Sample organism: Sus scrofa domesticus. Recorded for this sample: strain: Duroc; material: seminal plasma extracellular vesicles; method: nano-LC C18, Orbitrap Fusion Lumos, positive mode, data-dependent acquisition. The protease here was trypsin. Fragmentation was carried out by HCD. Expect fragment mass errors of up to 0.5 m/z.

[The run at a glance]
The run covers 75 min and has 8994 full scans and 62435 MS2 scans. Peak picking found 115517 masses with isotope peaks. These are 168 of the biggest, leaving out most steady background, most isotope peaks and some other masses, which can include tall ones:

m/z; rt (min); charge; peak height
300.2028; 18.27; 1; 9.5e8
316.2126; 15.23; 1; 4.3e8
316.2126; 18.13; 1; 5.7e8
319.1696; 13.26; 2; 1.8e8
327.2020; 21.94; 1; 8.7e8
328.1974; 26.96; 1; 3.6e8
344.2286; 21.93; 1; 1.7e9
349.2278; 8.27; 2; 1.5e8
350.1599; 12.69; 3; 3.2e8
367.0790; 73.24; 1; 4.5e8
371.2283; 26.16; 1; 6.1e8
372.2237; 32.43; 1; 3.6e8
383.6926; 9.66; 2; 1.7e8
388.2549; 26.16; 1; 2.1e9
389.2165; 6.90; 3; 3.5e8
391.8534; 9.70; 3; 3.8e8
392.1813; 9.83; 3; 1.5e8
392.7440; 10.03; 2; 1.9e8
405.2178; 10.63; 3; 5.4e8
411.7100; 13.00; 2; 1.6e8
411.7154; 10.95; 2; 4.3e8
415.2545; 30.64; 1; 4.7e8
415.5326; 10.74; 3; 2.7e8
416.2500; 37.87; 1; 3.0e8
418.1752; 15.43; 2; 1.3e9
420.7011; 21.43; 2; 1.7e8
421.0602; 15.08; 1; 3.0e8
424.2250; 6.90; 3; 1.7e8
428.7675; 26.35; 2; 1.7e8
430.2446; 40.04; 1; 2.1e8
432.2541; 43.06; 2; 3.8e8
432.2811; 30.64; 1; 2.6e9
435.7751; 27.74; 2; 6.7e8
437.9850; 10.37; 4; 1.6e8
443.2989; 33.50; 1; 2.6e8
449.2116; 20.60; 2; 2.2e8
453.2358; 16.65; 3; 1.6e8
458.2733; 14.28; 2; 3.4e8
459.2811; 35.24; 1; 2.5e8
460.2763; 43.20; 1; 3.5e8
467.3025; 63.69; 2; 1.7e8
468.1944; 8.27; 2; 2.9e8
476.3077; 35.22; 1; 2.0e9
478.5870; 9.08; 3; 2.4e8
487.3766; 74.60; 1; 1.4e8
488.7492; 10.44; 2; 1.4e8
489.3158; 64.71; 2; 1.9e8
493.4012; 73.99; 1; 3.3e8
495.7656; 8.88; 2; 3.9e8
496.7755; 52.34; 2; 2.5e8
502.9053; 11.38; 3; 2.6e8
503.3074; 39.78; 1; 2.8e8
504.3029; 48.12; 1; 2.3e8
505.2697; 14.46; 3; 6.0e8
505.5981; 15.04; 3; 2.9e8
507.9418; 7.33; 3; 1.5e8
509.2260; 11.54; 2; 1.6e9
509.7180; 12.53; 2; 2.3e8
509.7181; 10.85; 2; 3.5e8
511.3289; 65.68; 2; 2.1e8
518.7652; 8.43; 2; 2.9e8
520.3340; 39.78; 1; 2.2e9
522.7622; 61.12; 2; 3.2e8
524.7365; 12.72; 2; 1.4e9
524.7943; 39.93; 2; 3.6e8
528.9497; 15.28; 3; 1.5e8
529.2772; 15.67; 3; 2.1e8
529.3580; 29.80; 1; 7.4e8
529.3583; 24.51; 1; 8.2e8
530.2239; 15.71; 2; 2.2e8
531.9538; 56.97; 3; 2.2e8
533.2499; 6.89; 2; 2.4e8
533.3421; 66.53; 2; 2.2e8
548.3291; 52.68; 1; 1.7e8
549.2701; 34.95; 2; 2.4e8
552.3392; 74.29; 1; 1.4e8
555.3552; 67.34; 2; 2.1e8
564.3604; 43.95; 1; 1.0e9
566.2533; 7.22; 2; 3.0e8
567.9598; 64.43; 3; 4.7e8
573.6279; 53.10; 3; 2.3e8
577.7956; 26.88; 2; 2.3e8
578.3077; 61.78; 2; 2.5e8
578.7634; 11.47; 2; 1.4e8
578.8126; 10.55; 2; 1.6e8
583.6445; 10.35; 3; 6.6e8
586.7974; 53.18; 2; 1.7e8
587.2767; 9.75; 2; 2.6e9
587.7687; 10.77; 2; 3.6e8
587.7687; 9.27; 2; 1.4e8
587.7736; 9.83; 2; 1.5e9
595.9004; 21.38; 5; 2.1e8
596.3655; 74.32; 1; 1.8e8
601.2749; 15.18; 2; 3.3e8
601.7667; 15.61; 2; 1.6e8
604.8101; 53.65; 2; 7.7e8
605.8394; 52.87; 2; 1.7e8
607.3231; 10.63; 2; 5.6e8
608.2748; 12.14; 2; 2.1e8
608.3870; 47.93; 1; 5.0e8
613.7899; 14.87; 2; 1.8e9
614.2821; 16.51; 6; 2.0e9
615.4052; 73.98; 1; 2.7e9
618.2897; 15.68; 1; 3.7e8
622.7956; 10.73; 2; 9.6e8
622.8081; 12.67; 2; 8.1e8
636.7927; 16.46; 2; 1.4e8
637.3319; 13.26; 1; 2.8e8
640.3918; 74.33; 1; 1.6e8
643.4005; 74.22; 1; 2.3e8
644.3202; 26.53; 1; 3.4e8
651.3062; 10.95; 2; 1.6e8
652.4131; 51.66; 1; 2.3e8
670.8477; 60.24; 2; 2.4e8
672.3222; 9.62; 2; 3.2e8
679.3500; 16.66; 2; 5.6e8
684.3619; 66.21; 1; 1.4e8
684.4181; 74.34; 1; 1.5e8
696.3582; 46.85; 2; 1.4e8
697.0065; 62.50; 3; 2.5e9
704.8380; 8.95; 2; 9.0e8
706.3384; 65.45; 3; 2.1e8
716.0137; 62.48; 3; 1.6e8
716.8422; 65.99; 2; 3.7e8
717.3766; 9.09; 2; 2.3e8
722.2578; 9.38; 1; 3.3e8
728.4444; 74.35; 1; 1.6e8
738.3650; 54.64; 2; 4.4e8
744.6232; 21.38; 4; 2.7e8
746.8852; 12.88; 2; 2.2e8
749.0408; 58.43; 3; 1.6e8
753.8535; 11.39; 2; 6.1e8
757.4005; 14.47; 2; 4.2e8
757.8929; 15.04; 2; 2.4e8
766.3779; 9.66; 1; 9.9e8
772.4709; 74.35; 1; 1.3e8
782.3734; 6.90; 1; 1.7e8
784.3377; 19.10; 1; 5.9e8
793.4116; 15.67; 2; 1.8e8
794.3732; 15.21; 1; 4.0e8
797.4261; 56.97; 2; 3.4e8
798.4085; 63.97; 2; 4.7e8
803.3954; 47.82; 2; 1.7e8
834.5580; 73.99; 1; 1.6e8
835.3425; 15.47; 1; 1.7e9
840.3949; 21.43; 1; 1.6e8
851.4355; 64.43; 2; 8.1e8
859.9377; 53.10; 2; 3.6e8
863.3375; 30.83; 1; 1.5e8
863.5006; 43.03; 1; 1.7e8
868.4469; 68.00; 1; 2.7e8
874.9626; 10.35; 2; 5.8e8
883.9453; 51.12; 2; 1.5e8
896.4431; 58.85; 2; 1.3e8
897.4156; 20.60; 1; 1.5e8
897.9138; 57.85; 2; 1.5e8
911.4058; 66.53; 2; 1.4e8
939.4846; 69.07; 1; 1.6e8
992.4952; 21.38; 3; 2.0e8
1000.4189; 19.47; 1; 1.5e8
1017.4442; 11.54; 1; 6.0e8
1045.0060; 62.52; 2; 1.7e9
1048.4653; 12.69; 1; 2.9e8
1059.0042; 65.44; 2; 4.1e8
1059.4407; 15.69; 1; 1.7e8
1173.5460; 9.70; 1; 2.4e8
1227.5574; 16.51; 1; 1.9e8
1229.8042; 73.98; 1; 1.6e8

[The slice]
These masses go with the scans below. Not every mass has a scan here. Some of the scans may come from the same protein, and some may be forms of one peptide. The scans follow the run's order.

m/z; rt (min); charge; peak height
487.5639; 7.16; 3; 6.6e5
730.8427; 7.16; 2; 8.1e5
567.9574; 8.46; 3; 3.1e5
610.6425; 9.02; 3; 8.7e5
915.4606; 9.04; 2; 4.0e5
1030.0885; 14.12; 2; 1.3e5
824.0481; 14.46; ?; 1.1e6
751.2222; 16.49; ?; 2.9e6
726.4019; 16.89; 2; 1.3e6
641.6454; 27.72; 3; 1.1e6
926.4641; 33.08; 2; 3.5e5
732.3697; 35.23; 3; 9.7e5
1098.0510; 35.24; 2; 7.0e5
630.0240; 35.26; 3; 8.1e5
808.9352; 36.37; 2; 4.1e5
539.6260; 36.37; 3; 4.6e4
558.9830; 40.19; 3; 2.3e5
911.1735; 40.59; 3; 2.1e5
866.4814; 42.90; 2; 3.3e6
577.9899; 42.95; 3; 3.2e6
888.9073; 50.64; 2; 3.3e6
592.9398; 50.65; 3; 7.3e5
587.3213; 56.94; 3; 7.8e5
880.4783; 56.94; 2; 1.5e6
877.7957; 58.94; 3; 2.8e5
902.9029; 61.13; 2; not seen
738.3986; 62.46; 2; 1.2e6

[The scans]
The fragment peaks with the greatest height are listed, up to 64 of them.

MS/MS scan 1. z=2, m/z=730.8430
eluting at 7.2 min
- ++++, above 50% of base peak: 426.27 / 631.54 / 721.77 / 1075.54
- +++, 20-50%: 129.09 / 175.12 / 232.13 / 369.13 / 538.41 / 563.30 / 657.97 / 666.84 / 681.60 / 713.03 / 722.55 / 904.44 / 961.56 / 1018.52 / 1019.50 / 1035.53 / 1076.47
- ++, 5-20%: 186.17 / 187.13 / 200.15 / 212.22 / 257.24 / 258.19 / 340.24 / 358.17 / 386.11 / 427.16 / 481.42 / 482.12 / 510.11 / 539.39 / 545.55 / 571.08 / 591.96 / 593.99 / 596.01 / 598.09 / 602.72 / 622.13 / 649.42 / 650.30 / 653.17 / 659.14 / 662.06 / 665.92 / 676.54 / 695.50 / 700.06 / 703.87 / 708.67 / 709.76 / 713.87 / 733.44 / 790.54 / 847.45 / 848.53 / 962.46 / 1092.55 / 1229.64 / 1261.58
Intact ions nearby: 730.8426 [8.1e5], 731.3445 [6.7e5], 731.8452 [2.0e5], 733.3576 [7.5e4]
Fragment annotation: 175.12 is y1 | 232.13 is y2 | 369.13 is y3 | 426.27 is y4 | 563.30 is y5 | 676.54 is y6 | 733.44 is y7 | 790.54 is y8 | 847.45 is y9 | 904.44 is y10 | 961.56 is y11 | 481.42 is y11²⁺ | 1018.52 is y12 | 1075.54 is y13 | 538.41 is y13²⁺ | 1261.58 is y15 | 631.54 is y15²⁺ | 666.84 is y16²⁺ | 695.50 is y17²⁺ | 129.09 is b2 | 200.15 is b3 | 257.24 is b4 | 386.11 is b5 | 1035.53 is b14 | 1092.55 is b15 | 1229.64 is b16 | 358.17 is a5 | 721.77 is p-H2O²⁺ | 427.16 is y4 13C | 848.53 is y9 13C | 962.46 is y11 13C | 1019.50 is y12 13C | 1076.47 is y13 13C
Candidate peptides: {"AGAGEGGGGGGGLHGHGR": 0.99}
Source protein: Phosphoinositide phospholipase C (PLCL2, A0A8D0UWI2)

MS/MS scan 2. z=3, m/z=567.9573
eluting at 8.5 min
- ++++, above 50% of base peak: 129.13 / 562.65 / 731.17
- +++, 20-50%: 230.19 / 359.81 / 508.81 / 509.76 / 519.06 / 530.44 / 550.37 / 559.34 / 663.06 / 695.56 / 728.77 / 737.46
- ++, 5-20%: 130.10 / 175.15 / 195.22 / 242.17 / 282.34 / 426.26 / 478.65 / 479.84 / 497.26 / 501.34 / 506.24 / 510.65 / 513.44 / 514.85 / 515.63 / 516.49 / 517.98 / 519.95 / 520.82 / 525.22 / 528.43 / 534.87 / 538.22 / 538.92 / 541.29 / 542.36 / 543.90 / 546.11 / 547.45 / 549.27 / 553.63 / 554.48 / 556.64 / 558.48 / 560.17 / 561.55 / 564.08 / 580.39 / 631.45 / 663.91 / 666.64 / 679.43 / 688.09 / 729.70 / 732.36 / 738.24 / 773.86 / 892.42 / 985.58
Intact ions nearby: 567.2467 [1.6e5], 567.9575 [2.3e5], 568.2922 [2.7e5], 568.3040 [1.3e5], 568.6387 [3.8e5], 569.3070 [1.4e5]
Against scan 1, this peptide measures about 241.18 Da heavier. The peaks in common include scan 1's y1, y4, y13²⁺, y15²⁺ and y17²⁺.
Fragment annotation: 175.15 is y1 | 426.26 is y4 | 282.34 is y5²⁺ | 538.22 is y13²⁺ | 631.45 is y15²⁺ | 695.56 is y17²⁺ | 731.17 is y18²⁺ | 242.17 is b2
Candidate peptides: {"LKAGAGEGGGGGGGLHGHGR": 0.99}
Source protein: Phosphoinositide phospholipase C (PLCL2, A0A8D0UWI2)

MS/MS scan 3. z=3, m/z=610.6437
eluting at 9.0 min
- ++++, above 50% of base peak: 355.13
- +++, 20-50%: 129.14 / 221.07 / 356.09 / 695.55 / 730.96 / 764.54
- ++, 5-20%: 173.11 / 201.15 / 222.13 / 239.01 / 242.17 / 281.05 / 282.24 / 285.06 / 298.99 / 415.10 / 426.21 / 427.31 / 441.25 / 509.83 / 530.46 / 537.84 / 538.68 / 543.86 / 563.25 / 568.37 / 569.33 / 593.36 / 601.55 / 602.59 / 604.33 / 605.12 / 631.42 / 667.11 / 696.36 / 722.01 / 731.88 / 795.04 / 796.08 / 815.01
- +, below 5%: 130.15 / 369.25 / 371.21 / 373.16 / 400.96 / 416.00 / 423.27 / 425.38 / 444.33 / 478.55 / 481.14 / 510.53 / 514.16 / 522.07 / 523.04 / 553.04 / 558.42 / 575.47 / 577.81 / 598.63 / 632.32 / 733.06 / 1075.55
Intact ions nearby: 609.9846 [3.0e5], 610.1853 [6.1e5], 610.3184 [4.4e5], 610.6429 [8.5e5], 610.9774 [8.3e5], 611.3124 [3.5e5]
Compared with scan 2, this peptide measures about 128.06 Da heavier. Shared peaks include scan 2's y4, y5²⁺, y15²⁺, y17²⁺ and y18²⁺. Moved by the same mass, divided by the ion's charge: that scan's y13²⁺ to 602.59 (y14²⁺ here).
Fragment annotation: 369.25 is y3 | 426.21 is y4 | 563.25 is y5 | 282.24 is y5²⁺ | 509.83 is y12²⁺ | 1075.55 is y13 | 602.59 is y14²⁺ | 631.42 is y15²⁺ | 695.55 is y17²⁺ | 730.96 is y18²⁺ | 795.04 is y19²⁺ | 530.46 is y19³⁺ | 129.14 is b2 | 242.17 is b3 | 441.25 is b5 | 221.07 is b5²⁺ | 577.81 is b16²⁺ | 423.27 is b5-H2O | 427.31 is y4 13C
Candidate peptides: {"GALKAGAGEGGGGGGGLHGHGR": 0.99}
Source protein: Phosphoinositide phospholipase C (PLCL2, A0A8D0UWI2)

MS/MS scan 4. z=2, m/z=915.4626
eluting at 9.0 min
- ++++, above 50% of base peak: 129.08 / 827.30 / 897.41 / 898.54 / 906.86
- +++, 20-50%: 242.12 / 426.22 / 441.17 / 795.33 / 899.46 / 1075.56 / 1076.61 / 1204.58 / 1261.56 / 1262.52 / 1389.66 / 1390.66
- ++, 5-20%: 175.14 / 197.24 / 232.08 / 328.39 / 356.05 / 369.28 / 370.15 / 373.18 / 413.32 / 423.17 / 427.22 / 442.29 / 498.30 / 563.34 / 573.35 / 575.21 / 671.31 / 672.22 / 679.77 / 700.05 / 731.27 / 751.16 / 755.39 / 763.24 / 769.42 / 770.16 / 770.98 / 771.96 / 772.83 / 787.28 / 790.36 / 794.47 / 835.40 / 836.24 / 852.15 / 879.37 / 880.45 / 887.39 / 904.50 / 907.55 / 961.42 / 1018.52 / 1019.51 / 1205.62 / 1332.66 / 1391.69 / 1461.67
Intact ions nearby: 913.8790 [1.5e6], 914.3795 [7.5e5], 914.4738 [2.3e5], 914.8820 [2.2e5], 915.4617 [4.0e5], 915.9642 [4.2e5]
Same neutral mass as scan 3, at another charge and at about the same time. The peaks in common include scan 3's b2, b3, b5, y3, y4, y5 and y13.
Fragment annotation: 175.14 is y1 | 232.08 is y2 | 369.28 is y3 | 426.22 is y4 | 563.34 is y5 | 790.36 is y8 | 904.50 is y10 | 961.42 is y11 | 1018.52 is y12 | 1075.56 is y13 | 1204.58 is y14 | 1261.56 is y15 | 1332.66 is y16 | 1389.66 is y17 | 129.08 is b2 | 242.12 is b3 | 441.17 is b5 | 498.30 is b6 | 755.39 is b9 | 1461.67 is b19 | 887.39 is y10-NH3 | 423.17 is b5-H2O | 794.47 is b10-H2O | 413.32 is a5 | 795.33 is b10-NH3 or y19²⁺ | 906.86 is p-H2O²⁺ | 442.29 is b5 13C | 1076.61 is y13 13C | 1205.62 is y14 13C | 1262.52 is y15 13C
Candidate peptides: {"GALKAGAGEGGGGGGGLHGHGR": 0.99}
Source protein: Phosphoinositide phospholipase C (PLCL2, A0A8D0UWI2)

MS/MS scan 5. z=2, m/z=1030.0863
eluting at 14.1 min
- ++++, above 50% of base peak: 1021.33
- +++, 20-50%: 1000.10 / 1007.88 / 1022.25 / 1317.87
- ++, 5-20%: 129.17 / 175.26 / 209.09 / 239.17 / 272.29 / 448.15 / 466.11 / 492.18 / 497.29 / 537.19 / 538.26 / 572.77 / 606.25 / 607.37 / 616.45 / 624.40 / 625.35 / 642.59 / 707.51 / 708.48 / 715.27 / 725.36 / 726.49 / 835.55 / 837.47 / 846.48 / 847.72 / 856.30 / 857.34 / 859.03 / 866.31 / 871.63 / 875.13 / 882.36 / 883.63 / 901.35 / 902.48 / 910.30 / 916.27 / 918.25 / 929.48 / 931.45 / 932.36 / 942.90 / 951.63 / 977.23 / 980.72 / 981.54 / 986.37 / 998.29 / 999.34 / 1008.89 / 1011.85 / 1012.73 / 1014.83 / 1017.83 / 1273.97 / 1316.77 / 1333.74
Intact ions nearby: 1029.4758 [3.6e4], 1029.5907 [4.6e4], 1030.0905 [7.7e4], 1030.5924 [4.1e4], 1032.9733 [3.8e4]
Fragment annotation: 175.26 is y1 | 272.29 is y2 | 497.29 is y4 | 625.35 is y5 | 1333.74 is y12 | 916.27 is y17²⁺ | 466.11 is b4 | 537.19 is b5 | 624.40 is b6 | 725.36 is b7 | 1316.77 is y12-NH3 | 448.15 is b4-H2O | 606.25 is b6-H2O | 707.51 is b7-H2O
Candidate peptides: {"VQTHASTPAVVVSRQPKPR picked at isotope +1": 0.99}
Source protein: Transmembrane protease serine 2 (TMPRSS2, A0A8D1IEY6)

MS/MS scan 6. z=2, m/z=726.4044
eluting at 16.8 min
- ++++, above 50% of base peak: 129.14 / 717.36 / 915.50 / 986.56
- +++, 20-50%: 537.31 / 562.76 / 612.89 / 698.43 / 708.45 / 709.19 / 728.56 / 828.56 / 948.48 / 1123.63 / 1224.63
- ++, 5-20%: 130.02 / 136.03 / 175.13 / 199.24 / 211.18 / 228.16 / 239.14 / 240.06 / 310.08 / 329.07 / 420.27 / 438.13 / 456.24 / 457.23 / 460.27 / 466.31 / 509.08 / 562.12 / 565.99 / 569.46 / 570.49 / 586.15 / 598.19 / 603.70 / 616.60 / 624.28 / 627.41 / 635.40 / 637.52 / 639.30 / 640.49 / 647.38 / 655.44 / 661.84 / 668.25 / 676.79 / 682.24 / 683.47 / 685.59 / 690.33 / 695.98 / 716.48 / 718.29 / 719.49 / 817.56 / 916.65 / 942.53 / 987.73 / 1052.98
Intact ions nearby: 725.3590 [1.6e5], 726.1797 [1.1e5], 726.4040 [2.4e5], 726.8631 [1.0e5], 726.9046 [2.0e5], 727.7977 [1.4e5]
Fragment annotation: 175.13 is y1 | 460.27 is y4 | 828.56 is y8 | 915.50 is y9 | 986.56 is y10 | 1123.63 is y11 | 1224.63 is y12 | 612.89 is y12²⁺ | 228.16 is b2 | 329.07 is b3 | 466.31 is b4 | 537.31 is b5 | 624.28 is b6 | 211.18 is b2-NH3 | 717.36 is p-H2O²⁺ | 916.65 is y9 13C | 987.73 is y10 13C
Candidate peptides: {"VQTHASTPAVVVSR": 0.99}
Source protein: Transmembrane protease serine 2 (TMPRSS2, A0A8D1IEY6)

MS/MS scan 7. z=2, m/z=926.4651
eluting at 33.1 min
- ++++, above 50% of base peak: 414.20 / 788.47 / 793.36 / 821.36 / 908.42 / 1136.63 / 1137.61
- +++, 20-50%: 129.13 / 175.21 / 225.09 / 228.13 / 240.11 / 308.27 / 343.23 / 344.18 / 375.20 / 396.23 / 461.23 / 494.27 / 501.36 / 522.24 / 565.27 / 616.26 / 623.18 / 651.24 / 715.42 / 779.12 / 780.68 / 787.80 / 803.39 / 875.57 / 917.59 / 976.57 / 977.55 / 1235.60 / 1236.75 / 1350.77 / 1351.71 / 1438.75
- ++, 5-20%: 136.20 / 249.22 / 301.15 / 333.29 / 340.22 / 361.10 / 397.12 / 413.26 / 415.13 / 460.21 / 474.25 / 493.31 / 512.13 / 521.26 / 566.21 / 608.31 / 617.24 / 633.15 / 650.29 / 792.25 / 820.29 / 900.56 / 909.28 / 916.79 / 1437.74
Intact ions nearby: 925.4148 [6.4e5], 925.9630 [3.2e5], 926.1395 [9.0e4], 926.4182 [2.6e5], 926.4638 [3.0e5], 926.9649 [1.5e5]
Fragment annotation: 175.21 is y1 | 375.20 is y3 | 474.25 is y4 | 788.47 is y7 | 976.57 is y9 | 1136.63 is y10 | 1235.60 is y11 | 1350.77 is y12 | 1437.74 is y13 | 414.20 is b3 | 501.36 is b4 | 616.26 is b5 | 715.42 is b6 | 396.23 is b3-H2O | 249.22 is a2 | 875.57 is y8 or b7 | 916.79 is p-H2O²⁺ | 136.20 is Imm-Y | 415.13 is b3 13C | 977.55 is y9 13C | 1137.61 is y10 13C | 1236.75 is y11 13C
Candidate peptides: {"LYHSDVC[Carbamidomethyl]TSNTVVSLR picked at isotope +1": 0.99}
Source protein: Transmembrane protease serine 2 (TMPRSS2, A0A8D1IEY6)

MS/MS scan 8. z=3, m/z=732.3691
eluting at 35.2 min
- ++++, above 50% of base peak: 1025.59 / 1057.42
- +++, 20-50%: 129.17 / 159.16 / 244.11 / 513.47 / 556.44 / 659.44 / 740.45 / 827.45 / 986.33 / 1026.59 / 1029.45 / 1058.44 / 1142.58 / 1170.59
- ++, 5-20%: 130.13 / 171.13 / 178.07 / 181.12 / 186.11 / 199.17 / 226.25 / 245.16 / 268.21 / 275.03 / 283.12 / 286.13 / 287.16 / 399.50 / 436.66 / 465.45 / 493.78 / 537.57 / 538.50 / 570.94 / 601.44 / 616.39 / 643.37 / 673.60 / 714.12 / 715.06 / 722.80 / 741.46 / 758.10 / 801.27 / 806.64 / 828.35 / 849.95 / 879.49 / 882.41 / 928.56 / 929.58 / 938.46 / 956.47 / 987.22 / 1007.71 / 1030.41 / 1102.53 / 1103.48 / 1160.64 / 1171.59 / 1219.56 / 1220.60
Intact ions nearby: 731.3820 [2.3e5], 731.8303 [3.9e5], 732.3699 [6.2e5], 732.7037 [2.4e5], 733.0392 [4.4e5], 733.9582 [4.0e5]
Fragment annotation: 275.03 is y3 | 556.44 is y6 | 643.37 is y7 | 740.45 is y8 | 827.45 is y9 | 928.56 is y10 | 1025.59 is y11 | 513.47 is y11²⁺ | 616.39 is b5 | 801.27 is b8 | 436.66 is b9²⁺ | 465.45 is b10²⁺ | 986.33 is b11 | 493.78 is b11²⁺ | 1057.42 is b12 | 1170.59 is b13 | 129.17 is y1-H2O | 741.46 is y8 13C | 828.35 is y9 13C | 987.22 is b11 13C | 1026.59 is y11 13C | 1058.44 is b12 13C | 1171.59 is b13 13C
Candidate peptides: {"[Acetyl]-AEC[Carbamidomethyl]GRGGAAGGALPTSPSPALGAK": 0.99}
Source protein: Phosphoinositide phospholipase C (PLCL2, A0A8D0UWI2)

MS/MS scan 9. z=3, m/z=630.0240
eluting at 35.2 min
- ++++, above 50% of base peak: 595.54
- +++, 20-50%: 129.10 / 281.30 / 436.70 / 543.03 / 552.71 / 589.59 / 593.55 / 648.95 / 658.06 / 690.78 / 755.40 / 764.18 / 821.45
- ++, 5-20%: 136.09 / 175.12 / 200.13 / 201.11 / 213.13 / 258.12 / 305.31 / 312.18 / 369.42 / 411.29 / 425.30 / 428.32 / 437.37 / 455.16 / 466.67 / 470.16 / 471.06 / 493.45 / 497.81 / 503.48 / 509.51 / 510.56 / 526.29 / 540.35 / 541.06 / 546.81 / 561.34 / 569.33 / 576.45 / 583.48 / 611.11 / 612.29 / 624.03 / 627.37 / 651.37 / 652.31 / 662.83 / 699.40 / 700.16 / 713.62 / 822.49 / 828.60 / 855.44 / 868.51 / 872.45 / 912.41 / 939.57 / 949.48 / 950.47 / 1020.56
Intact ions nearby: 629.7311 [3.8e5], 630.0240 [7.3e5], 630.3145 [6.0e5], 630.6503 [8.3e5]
Fragment annotation: 175.12 is y1 | 651.37 is y6 | 821.45 is y8 | 411.29 is y8²⁺ | 949.48 is y9 | 1020.56 is y10 | 526.29 is b5 | 627.37 is b6 | 755.40 is b7 | 868.51 is b8 | 939.57 is b9 | 129.10 is a1 | 624.03 is p-H2O³⁺ | 136.09 is Imm-Y | 652.31 is y6 13C | 822.49 is y8 13C | 950.47 is y9 13C
Candidate peptides: {"RGLQATQLAQGLGYKGAR": 0.99}
Source protein: Thiosulfate:glutathione sulfurtransferase isoform 1 (A0A480LCU5)

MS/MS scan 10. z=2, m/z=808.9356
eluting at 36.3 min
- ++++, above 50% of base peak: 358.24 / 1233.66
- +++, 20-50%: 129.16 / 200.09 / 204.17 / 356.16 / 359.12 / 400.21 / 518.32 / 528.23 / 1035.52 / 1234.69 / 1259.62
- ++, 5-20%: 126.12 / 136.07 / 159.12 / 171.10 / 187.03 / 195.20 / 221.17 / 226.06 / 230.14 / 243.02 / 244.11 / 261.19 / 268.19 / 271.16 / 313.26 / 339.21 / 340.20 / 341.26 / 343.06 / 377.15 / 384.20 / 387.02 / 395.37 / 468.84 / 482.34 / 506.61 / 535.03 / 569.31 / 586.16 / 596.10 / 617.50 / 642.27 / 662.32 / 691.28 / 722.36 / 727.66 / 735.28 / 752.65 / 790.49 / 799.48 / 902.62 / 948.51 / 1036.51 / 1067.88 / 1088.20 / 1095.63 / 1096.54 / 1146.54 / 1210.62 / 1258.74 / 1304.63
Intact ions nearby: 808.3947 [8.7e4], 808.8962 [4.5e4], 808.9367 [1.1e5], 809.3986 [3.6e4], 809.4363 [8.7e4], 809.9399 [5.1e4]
Fragment annotation: 482.34 is y4 | 642.27 is y5 | 1035.52 is y10 | 518.32 is y10²⁺ | 1233.66 is y12 | 617.50 is y12²⁺ | 1304.63 is y13 | 129.16 is b2 | 200.09 is b3 | 313.26 is b4 | 384.20 is b5 | 356.16 is a5 | 1036.51 is y10 13C | 1234.69 is y12 13C
Candidate peptides: {"GAALAPTPGPAAC[Carbamidomethyl]PLPR": 0.90}
Source protein: Phosphoinositide phospholipase C (PLCL2, A0A8D0UWI2)

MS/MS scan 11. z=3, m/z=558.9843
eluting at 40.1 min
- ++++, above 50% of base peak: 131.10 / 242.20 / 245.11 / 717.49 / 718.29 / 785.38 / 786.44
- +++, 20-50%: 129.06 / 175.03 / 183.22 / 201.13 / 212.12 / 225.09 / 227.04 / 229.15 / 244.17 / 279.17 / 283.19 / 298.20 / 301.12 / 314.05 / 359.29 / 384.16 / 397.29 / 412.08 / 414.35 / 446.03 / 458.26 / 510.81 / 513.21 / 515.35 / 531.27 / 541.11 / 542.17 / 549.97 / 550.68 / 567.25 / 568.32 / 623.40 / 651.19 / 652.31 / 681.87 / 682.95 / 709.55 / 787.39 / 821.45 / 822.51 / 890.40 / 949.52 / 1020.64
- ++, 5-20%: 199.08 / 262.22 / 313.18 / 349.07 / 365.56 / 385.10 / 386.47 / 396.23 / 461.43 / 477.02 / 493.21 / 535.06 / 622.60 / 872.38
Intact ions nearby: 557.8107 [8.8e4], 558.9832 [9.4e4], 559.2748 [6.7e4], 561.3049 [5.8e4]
Compared with scan 9, this peptide measures about 213.12 Da lighter. Recurring here: scan 9's y1, y6, y8, y9 and y10. Shifted by that mass: scan 9's b5 to 313.18 (b3 here), b6 to 414.35 (b4 here), b7 to 542.17 (b5 here).
Fragment annotation: 175.03 is y1 | 651.19 is y6 | 821.45 is y8 | 949.52 is y9 | 1020.64 is y10 | 510.81 is y10²⁺ | 567.25 is y11²⁺ | 681.87 is y13²⁺ | 717.49 is y14²⁺ | 242.20 is b2 | 313.18 is b3 | 414.35 is b4 | 542.17 is b5 | 513.21 is b10²⁺ | 541.11 is b11²⁺ | 396.23 is b4-H2O | 397.29 is b4-NH3
Candidate peptides: {"LQATQLAQGLGYKGAR": 0.99}
Source protein: Thiosulfate:glutathione sulfurtransferase isoform 1 (A0A480LCU5)

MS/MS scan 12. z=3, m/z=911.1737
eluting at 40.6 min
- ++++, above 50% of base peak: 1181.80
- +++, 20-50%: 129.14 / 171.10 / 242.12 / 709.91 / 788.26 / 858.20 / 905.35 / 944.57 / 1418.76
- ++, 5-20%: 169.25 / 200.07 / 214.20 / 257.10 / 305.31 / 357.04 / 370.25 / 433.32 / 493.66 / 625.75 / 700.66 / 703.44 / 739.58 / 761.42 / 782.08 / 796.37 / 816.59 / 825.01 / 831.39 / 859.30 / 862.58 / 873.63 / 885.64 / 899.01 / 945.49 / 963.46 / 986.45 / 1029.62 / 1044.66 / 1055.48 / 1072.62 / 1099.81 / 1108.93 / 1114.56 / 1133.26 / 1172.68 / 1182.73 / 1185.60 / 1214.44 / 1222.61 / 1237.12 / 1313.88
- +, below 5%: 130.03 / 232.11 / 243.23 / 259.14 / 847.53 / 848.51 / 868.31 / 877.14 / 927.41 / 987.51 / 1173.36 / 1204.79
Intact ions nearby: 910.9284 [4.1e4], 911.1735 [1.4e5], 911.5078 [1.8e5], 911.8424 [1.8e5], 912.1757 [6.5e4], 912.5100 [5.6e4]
Fragment annotation: 305.31 is y3 | 433.32 is y4 | 761.42 is y7 | 963.46 is y9 | 1222.61 is y11 | 1418.76 is y13 | 709.91 is y13²⁺ | 1133.26 is y21²⁺ | 1181.80 is y22²⁺ | 788.26 is y22³⁺ | 873.63 is y25³⁺ | 171.10 is b2 | 242.12 is b3 | 370.25 is b4 | 831.39 is b9 | 944.57 is b10 | 1072.62 is b11 | 1185.60 is b12 | 1313.88 is b13 | 1029.62 is b20²⁺ | 1214.44 is b23²⁺ | 862.58 is b25³⁺ | 129.14 is y1-H2O | 1204.79 is y11-H2O | 1172.68 is y22-H2O²⁺ | 927.41 is b10-NH3 | 214.20 is a3 | 986.45 is y18²⁺ or b19²⁺ | 1055.48 is y19²⁺ or b11-NH3 | 905.35 is p-H2O³⁺
Candidate peptides: {"[Acetyl]-AGAQPGVHALQLKPVC[Carbamidomethyl]VSDSLKKGTK": 0.99}
Source protein: 1-phosphatidylinositol 4,5-bisphosphate phosphodiesterase (PLCB1, A0A4X1UKU8)

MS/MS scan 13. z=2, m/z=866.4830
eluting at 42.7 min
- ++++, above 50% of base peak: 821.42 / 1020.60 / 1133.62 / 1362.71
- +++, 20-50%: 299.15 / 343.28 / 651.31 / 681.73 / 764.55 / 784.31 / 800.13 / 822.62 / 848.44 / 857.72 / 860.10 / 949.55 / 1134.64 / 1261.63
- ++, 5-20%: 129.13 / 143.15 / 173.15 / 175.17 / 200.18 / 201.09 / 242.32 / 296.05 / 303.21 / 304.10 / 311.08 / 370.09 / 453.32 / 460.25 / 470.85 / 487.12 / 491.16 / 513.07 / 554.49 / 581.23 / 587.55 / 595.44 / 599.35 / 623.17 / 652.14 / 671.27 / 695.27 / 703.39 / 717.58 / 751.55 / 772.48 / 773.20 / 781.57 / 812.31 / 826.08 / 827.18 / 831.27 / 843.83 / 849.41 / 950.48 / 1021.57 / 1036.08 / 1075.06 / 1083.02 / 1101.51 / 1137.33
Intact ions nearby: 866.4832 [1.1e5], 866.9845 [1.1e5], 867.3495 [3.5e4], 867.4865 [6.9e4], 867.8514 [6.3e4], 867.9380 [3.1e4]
Compared with scan 11, this peptide measures about 57.02 Da heavier. Shared peaks include that scan's y1, y6, y8, y9, y10 and y14²⁺. Moved by the same mass: scan 11's b2 to 299.15 (b3 here), b3 to 370.09 (b4 here), b5 to 599.35 (b6 here).
Fragment annotation: 175.17 is y1 | 303.21 is y3 | 651.31 is y6 | 764.55 is y7 | 821.42 is y8 | 949.55 is y9 | 1020.60 is y10 | 1133.62 is y11 | 1261.63 is y12 | 1362.71 is y13 | 717.58 is y14²⁺ | 781.57 is y15²⁺ | 299.15 is b3 | 370.09 is b4 | 599.35 is b6 | 453.32 is b5-H2O | 581.23 is b6-H2O | 695.27 is b7-NH3 | 143.15 is a2 | 857.72 is p-H2O²⁺ | 652.14 is y6 13C | 1021.57 is y10 13C | 1134.64 is y11 13C
Candidate peptides: {"GLQATQLAQGLGYKGAR": 0.99}
Source protein: Thiosulfate:glutathione sulfurtransferase isoform 1 (A0A480LCU5)

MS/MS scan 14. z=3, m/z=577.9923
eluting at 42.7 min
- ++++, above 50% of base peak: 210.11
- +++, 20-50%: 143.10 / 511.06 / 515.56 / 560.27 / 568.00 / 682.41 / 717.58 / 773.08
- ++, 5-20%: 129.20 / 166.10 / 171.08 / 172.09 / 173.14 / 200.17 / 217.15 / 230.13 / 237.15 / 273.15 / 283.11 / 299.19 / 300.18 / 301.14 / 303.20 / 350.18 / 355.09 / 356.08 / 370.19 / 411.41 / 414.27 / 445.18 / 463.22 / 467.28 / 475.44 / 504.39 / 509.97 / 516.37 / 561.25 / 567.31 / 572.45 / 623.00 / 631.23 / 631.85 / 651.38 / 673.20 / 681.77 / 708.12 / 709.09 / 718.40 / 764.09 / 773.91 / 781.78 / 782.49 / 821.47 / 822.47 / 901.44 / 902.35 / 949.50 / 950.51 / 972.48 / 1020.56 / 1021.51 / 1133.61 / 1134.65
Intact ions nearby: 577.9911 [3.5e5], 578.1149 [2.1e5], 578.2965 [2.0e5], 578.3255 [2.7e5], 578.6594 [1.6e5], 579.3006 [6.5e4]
The same neutral mass as scan 13, at another charge and at about the same time. Recurring here: that scan's y3, y6, y8, y9, y10, y11, y14²⁺ and y15²⁺.
Fragment annotation: 303.20 is y3 | 651.38 is y6 | 821.47 is y8 | 411.41 is y8²⁺ | 949.50 is y9 | 475.44 is y9²⁺ | 1020.56 is y10 | 511.06 is y10²⁺ | 1133.61 is y11 | 567.31 is y11²⁺ | 631.85 is y12²⁺ | 681.77 is y13²⁺ | 717.58 is y14²⁺ | 781.78 is y15²⁺ | 171.08 is b2 | 299.19 is b3 | 370.19 is b4 | 414.27 is y4-NH3 | 515.56 is y15-H2O³⁺ | 143.10 is a2
Candidate peptides: {"GLQATQLAQGLGYKGAR": 0.99}
Source protein: Thiosulfate:glutathione sulfurtransferase isoform 1 (A0A480LCU5)

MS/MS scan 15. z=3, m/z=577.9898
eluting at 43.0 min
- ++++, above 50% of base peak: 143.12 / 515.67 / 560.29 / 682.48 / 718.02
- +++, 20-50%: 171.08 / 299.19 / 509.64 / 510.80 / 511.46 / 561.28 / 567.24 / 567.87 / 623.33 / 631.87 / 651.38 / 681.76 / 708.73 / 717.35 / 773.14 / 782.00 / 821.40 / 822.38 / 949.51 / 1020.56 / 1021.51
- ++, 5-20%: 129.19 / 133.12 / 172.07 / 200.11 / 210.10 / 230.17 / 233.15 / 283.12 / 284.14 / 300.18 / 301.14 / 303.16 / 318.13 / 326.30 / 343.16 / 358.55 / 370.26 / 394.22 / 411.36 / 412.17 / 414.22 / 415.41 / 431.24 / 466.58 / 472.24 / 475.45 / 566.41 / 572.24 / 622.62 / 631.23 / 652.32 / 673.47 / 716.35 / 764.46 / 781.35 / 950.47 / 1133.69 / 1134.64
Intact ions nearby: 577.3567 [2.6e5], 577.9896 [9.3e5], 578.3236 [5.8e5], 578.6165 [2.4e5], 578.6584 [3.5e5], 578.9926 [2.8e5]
The same neutral mass as scan 13, in a different charge state and at about the same time. Recurring here: scan 13's y6, y7, y8, y9, y10, y11, y14²⁺ and y15²⁺.
Fragment annotation: 303.16 is y3 | 431.24 is y4 | 651.38 is y6 | 326.30 is y6²⁺ | 764.46 is y7 | 821.40 is y8 | 411.36 is y8²⁺ | 949.51 is y9 | 475.45 is y9²⁺ | 1020.56 is y10 | 510.80 is y10²⁺ | 1133.69 is y11 | 567.24 is y11²⁺ | 631.23 is y12²⁺ | 681.76 is y13²⁺ | 717.35 is y14²⁺ | 781.35 is y15²⁺ | 171.08 is b2 | 299.19 is b3 | 370.26 is b4 | 414.22 is y4-NH3 | 143.12 is a2 | 572.24 is p-H2O³⁺ | 652.32 is y6 13C | 822.38 is y8 13C | 950.47 is y9 13C | 1021.51 is y10 13C
Candidate peptides: {"GLQATQLAQGLGYKGAR": 0.99}
Source protein: Thiosulfate:glutathione sulfurtransferase isoform 1 (A0A480LCU5)

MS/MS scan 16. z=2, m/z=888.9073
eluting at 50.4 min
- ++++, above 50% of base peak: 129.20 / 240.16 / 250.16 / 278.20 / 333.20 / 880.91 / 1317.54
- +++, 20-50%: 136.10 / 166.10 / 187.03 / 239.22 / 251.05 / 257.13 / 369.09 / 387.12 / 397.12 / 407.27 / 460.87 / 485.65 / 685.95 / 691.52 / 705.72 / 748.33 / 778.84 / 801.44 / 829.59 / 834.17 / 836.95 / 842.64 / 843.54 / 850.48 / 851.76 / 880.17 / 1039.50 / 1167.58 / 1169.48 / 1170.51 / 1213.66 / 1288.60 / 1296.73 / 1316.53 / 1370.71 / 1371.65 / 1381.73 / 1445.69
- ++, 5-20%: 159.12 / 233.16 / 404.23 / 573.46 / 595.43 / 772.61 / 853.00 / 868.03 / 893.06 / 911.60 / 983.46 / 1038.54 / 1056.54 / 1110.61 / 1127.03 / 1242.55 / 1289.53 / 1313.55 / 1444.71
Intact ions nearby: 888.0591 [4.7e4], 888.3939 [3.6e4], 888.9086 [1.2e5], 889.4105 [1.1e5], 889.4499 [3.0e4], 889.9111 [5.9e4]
Fragment annotation: 333.20 is y3 | 1242.55 is y9 | 1313.55 is y10 | 1370.71 is y11 | 685.95 is y11²⁺ | 278.20 is b2 | 407.27 is b3 | 983.46 is b8 | 1169.48 is b9 | 1316.53 is b10 | 1444.71 is b11 | 187.03 is y2-H2O | 250.16 is a2 | 880.17 is p-H2O²⁺ | 136.10 is Imm-Y | 159.12 is Imm-W
Candidate peptides: {"NYEGAYREWFQKEG": 0.99}
Source protein: Thiosulfate:glutathione sulfurtransferase isoform 1 (A0A480LCU5)

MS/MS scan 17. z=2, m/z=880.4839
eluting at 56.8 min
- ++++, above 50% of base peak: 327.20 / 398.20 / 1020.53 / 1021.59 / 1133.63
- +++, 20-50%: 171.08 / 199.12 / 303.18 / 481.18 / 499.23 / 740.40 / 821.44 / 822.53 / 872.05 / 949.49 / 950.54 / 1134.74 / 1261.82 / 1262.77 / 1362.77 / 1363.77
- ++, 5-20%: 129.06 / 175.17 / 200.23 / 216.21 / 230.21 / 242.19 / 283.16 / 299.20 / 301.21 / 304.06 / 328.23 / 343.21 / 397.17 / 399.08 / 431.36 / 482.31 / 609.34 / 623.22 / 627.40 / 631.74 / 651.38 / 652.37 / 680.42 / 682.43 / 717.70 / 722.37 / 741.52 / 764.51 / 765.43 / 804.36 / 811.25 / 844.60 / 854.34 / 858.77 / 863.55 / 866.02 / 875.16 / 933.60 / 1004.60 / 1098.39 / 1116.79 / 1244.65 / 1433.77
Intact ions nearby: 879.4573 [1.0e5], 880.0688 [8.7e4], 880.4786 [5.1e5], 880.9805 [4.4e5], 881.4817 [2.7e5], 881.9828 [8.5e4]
Compared with scan 14, the neutral mass is about 28.00 Da heavier. Shared peaks include scan 14's y3, y6, y8, y9, y10, y11 and y14²⁺. Moved by the same mass: that scan's b2 to 199.12, b3 to 327.20, b4 to 398.20.
Fragment annotation: 175.17 is y1 | 303.18 is y3 | 431.36 is y4 | 651.38 is y6 | 764.51 is y7 | 821.44 is y8 | 949.49 is y9 | 1020.53 is y10 | 1133.63 is y11 | 1261.82 is y12 | 1362.77 is y13 | 1433.77 is y14 | 717.70 is y14²⁺ | 199.12 is b2 | 327.20 is b3 | 398.20 is b4 | 499.23 is b5 | 627.40 is b6 | 740.40 is b7 | 804.36 is y8-NH3 | 1244.65 is y12-NH3 | 481.18 is b5-H2O | 609.34 is b6-H2O | 722.37 is b7-H2O | 171.08 is a2 | 299.20 is a3 | 399.08 is b4 13C | 741.52 is b7 13C | 822.53 is y8 13C | 950.54 is y9 13C | 1021.59 is y10 13C | 1134.74 is y11 13C | 1363.77 is y13 13C
Candidate peptides: {"[Formyl]-GLQATQLAQGLGYKGAR": 0.90}
Source protein: Thiosulfate:glutathione sulfurtransferase isoform 1 (A0A480LCU5)

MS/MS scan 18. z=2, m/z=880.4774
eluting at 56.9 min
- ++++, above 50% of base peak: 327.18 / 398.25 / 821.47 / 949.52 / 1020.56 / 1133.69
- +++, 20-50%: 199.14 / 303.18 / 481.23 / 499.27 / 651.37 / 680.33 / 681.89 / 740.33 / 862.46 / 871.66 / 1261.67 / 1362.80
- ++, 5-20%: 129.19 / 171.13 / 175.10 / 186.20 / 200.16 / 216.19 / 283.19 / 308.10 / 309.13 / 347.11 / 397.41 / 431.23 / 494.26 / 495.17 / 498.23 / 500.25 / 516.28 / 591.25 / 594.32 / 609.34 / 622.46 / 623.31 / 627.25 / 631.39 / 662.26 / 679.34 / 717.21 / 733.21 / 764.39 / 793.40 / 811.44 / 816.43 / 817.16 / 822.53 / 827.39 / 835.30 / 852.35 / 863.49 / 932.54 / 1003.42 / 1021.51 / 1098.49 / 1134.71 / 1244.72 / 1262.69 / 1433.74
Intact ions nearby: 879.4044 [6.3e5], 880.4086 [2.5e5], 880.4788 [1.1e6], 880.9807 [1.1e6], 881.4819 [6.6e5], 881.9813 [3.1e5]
Same precursor as scan 17 and at about the same time. Recurring here: that scan's y8, y9, y10, y11, y12, y13, y14 and y14²⁺.
Fragment annotation: 175.10 is y1 | 303.18 is y3 | 431.23 is y4 | 594.32 is y5 | 651.37 is y6 | 764.39 is y7 | 821.47 is y8 | 949.52 is y9 | 1020.56 is y10 | 1133.69 is y11 | 1261.67 is y12 | 631.39 is y12²⁺ | 1362.80 is y13 | 681.89 is y13²⁺ | 1433.74 is y14 | 717.21 is y14²⁺ | 199.14 is b2 | 327.18 is b3 | 398.25 is b4 | 499.27 is b5 | 627.25 is b6 | 740.33 is b7 | 811.44 is b8 | 932.54 is y9-NH3 | 1003.42 is y10-NH3 | 1244.72 is y12-NH3 | 309.13 is b3-H2O | 481.23 is b5-H2O | 609.34 is b6-H2O | 793.40 is b8-H2O | 171.13 is a2 | 871.66 is p-H2O²⁺ | 500.25 is b5 13C | 822.53 is y8 13C | 1021.51 is y10 13C | 1134.71 is y11 13C | 1262.69 is y12 13C
Candidate peptides: {"[Formyl]-GLQATQLAQGLGYKGAR": 0.90}
Source protein: Thiosulfate:glutathione sulfurtransferase isoform 1 (A0A480LCU5)

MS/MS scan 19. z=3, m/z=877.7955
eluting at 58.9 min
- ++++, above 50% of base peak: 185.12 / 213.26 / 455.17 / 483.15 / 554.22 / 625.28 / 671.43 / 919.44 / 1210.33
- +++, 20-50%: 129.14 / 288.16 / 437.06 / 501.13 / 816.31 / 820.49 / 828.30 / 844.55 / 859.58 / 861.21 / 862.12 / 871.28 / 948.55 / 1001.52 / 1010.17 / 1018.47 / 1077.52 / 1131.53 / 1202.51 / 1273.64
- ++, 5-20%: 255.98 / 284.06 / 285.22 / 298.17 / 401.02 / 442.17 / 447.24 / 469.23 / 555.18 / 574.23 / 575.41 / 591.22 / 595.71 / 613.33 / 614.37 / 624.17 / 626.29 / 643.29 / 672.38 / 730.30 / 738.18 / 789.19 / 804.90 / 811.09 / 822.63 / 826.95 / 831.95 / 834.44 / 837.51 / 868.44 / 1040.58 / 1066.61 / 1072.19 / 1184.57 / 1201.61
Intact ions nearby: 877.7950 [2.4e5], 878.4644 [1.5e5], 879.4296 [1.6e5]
Fragment annotation: 574.23 is y5 | 671.43 is y6 | 834.44 is y7 | 948.55 is y8 | 1077.52 is y9 | 1010.17 is y17²⁺ | 1066.61 is y18²⁺ | 1210.33 is y21²⁺ | 213.26 is b2 | 284.06 is b3 | 613.33 is b6 | 1184.57 is b11 | 185.12 is a2 | 672.38 is y6 13C
Candidate peptides: {"VIATDINESKLQELENYPGIQTR": 0.99}
Source protein: Dehydrogenase/reductase SDR family member 6 (BDH2, A0A8D1NLI5)

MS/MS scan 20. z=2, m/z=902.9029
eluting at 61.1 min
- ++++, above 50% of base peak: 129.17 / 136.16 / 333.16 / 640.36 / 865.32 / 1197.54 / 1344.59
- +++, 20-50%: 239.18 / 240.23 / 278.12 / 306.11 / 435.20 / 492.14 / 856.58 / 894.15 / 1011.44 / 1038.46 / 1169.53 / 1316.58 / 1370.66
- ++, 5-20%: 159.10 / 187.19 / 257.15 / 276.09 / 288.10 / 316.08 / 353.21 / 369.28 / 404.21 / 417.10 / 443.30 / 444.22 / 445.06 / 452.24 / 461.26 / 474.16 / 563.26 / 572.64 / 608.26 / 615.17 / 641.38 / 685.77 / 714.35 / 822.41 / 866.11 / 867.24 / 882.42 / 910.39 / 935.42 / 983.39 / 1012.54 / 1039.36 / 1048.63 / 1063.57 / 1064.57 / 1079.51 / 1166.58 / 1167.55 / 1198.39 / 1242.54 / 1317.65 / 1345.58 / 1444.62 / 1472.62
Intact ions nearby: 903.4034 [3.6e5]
Relative to scan 16, the neutral mass is about 27.99 Da heavier. The peaks in common include scan 16's y3, y9, y11 and y11²⁺. Shifted by that mass: scan 16's b2 to 306.11, b3 to 435.20, b8 to 1011.44, b9 to 1197.54, b10 to 1344.59.
Fragment annotation: 333.16 is y3 | 461.26 is y4 | 608.26 is y5 | 1079.51 is y8 | 1242.54 is y9 | 1370.66 is y11 | 685.77 is y11²⁺ | 306.11 is b2 | 435.20 is b3 | 492.14 is b4 | 563.26 is b5 | 882.42 is b7 | 1011.44 is b8 | 1197.54 is b9 | 1344.59 is b10 | 1472.62 is b11 | 316.08 is y3-NH3 | 443.30 is y4-H2O | 444.22 is y4-NH3 | 288.10 is b2-H2O | 417.10 is b3-H2O | 474.16 is b4-H2O | 278.12 is a2 | 983.39 is a8 | 1169.53 is a9 | 1316.58 is a10 | 1444.62 is a11 | 865.32 is b7-NH3 or b13²⁺ | 894.15 is p-H2O²⁺ | 136.16 is Imm-Y | 159.10 is Imm-W | 1012.54 is b8 13C | 1198.39 is b9 13C | 1345.58 is b10 13C
Candidate peptides: {"[Formyl]-NYEGAYREWFQKEG": 0.85}
Source protein: Thiosulfate:glutathione sulfurtransferase isoform 1 (A0A480LCU5)

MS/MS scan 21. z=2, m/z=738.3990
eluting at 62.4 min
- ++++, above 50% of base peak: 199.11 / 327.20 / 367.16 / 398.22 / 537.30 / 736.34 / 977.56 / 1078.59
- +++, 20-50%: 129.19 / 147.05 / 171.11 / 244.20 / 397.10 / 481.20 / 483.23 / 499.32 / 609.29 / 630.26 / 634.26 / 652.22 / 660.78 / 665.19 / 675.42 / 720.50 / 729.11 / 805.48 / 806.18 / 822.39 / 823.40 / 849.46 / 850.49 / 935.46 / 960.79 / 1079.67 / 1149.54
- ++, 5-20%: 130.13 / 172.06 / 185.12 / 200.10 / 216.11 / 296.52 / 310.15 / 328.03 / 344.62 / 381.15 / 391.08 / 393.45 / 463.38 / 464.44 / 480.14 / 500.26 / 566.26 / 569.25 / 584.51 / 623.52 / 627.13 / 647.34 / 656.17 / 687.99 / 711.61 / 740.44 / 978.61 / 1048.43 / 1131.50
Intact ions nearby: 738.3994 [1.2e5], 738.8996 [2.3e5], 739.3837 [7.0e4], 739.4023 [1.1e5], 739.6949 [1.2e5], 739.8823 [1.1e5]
Compared with scan 18, this peptide measures about 284.16 Da lighter. Recurring here: scan 18's b2, b3, b4, b5 and b7. Moved by the same mass: that scan's y4 to 147.05 (y1 here), y6 to 367.16 (y3 here), y7 to 480.14 (y4 here), y8 to 537.30 (y5 here), y10 to 736.34 (y7 here).
Fragment annotation: 147.05 is y1 | 367.16 is y3 | 480.14 is y4 | 537.30 is y5 | 736.34 is y7 | 849.46 is y8 | 977.56 is y9 | 1078.59 is y10 | 1149.54 is y11 | 199.11 is b2 | 327.20 is b3 | 398.22 is b4 | 499.32 is b5 | 740.44 is b7 | 129.19 is y1-H2O | 647.34 is y6-H2O | 381.15 is b4-NH3 | 481.20 is b5-H2O | 609.29 is b6-H2O | 171.11 is a2 | 310.15 is y2 or b3-NH3 | 850.49 is y8 13C | 978.61 is y9 13C | 1079.67 is y10 13C
Candidate peptides: {"[Formyl]-GLQATQLAQGLGYK": 0.90}
Source protein: Thiosulfate:glutathione sulfurtransferase isoform 1 (A0A480LCU5)

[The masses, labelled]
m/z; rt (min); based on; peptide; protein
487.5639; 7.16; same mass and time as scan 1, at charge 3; AGAGEGGGGGGGLHGHGR; PLCL2
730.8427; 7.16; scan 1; AGAGEGGGGGGGLHGHGR; PLCL2
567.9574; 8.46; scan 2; LKAGAGEGGGGGGGLHGHGR; PLCL2
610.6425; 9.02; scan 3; GALKAGAGEGGGGGGGLHGHGR; PLCL2
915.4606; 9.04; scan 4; GALKAGAGEGGGGGGGLHGHGR; PLCL2
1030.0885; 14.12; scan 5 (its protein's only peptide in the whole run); VQTHASTPAVVVSRQPKPR picked at isotope +1; TMPRSS2 (rests on one peptide)
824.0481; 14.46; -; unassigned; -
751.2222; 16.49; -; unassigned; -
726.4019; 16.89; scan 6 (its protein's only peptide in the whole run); VQTHASTPAVVVSR; TMPRSS2 (rests on one peptide)
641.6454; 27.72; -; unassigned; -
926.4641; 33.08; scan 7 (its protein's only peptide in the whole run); LYHSDVC[Carbamidomethyl]TSNTVVSLR picked at isotope +1; TMPRSS2 (rests on one peptide)
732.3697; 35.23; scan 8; [Acetyl]-AEC[Carbamidomethyl]GRGGAAGGALPTSPSPALGAK; PLCL2
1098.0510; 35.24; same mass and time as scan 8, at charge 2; [Acetyl]-AEC[Carbamidomethyl]GRGGAAGGALPTSPSPALGAK; PLCL2
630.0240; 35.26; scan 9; RGLQATQLAQGLGYKGAR; Thiosulfate:glutathione sulfurtransferase isoform 1 (A0A480LCU5)
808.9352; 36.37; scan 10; GAALAPTPGPAAC[Carbamidomethyl]PLPR; PLCL2
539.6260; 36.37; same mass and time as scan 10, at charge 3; GAALAPTPGPAAC[Carbamidomethyl]PLPR; PLCL2
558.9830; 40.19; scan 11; LQATQLAQGLGYKGAR; Thiosulfate:glutathione sulfurtransferase isoform 1 (A0A480LCU5)
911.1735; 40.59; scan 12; [Acetyl]-AGAQPGVHALQLKPVC[Carbamidomethyl]VSDSLKKGTK; PLCB1
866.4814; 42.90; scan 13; GLQATQLAQGLGYKGAR; Thiosulfate:glutathione sulfurtransferase isoform 1 (A0A480LCU5)
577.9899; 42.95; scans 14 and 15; GLQATQLAQGLGYKGAR; Thiosulfate:glutathione sulfurtransferase isoform 1 (A0A480LCU5)
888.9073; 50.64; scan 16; NYEGAYREWFQKEG; Thiosulfate:glutathione sulfurtransferase isoform 1 (A0A480LCU5)
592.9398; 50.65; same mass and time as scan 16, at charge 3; NYEGAYREWFQKEG; Thiosulfate:glutathione sulfurtransferase isoform 1 (A0A480LCU5)
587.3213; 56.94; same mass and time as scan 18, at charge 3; [Formyl]-GLQATQLAQGLGYKGAR; Thiosulfate:glutathione sulfurtransferase isoform 1 (A0A480LCU5)
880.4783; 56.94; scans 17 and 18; [Formyl]-GLQATQLAQGLGYKGAR; Thiosulfate:glutathione sulfurtransferase isoform 1 (A0A480LCU5)
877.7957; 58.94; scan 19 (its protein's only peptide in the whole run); VIATDINESKLQELENYPGIQTR; BDH2 (rests on one peptide)
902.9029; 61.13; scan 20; [Formyl]-NYEGAYREWFQKEG; Thiosulfate:glutathione sulfurtransferase isoform 1 (A0A480LCU5)
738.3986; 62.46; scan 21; [Formyl]-GLQATQLAQGLGYK; Thiosulfate:glutathione sulfurtransferase isoform 1 (A0A480LCU5)

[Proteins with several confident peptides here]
- Scans 1, 2, 3, 4, 8 and 10: 5 peptides of Phosphoinositide phospholipase C (PLCL2, A0A8D0UWI2). These scans cover residues 2-47 and 79-95 of its 1128 residues.
- Scans 5, 6 and 7: 3 peptides of Transmembrane protease serine 2 (TMPRSS2, A0A8D1IEY6). These scans cover residues 165-183 and 337-352 of its 605 residues.
- Scans 9, 11, 13, 14, 15, 16, 17, 18, 20 and 21: 5 peptides of Thiosulfate:glutathione sulfurtransferase isoform 1 (A0A480LCU5). These scans cover residues 106-137 of its 137 residues.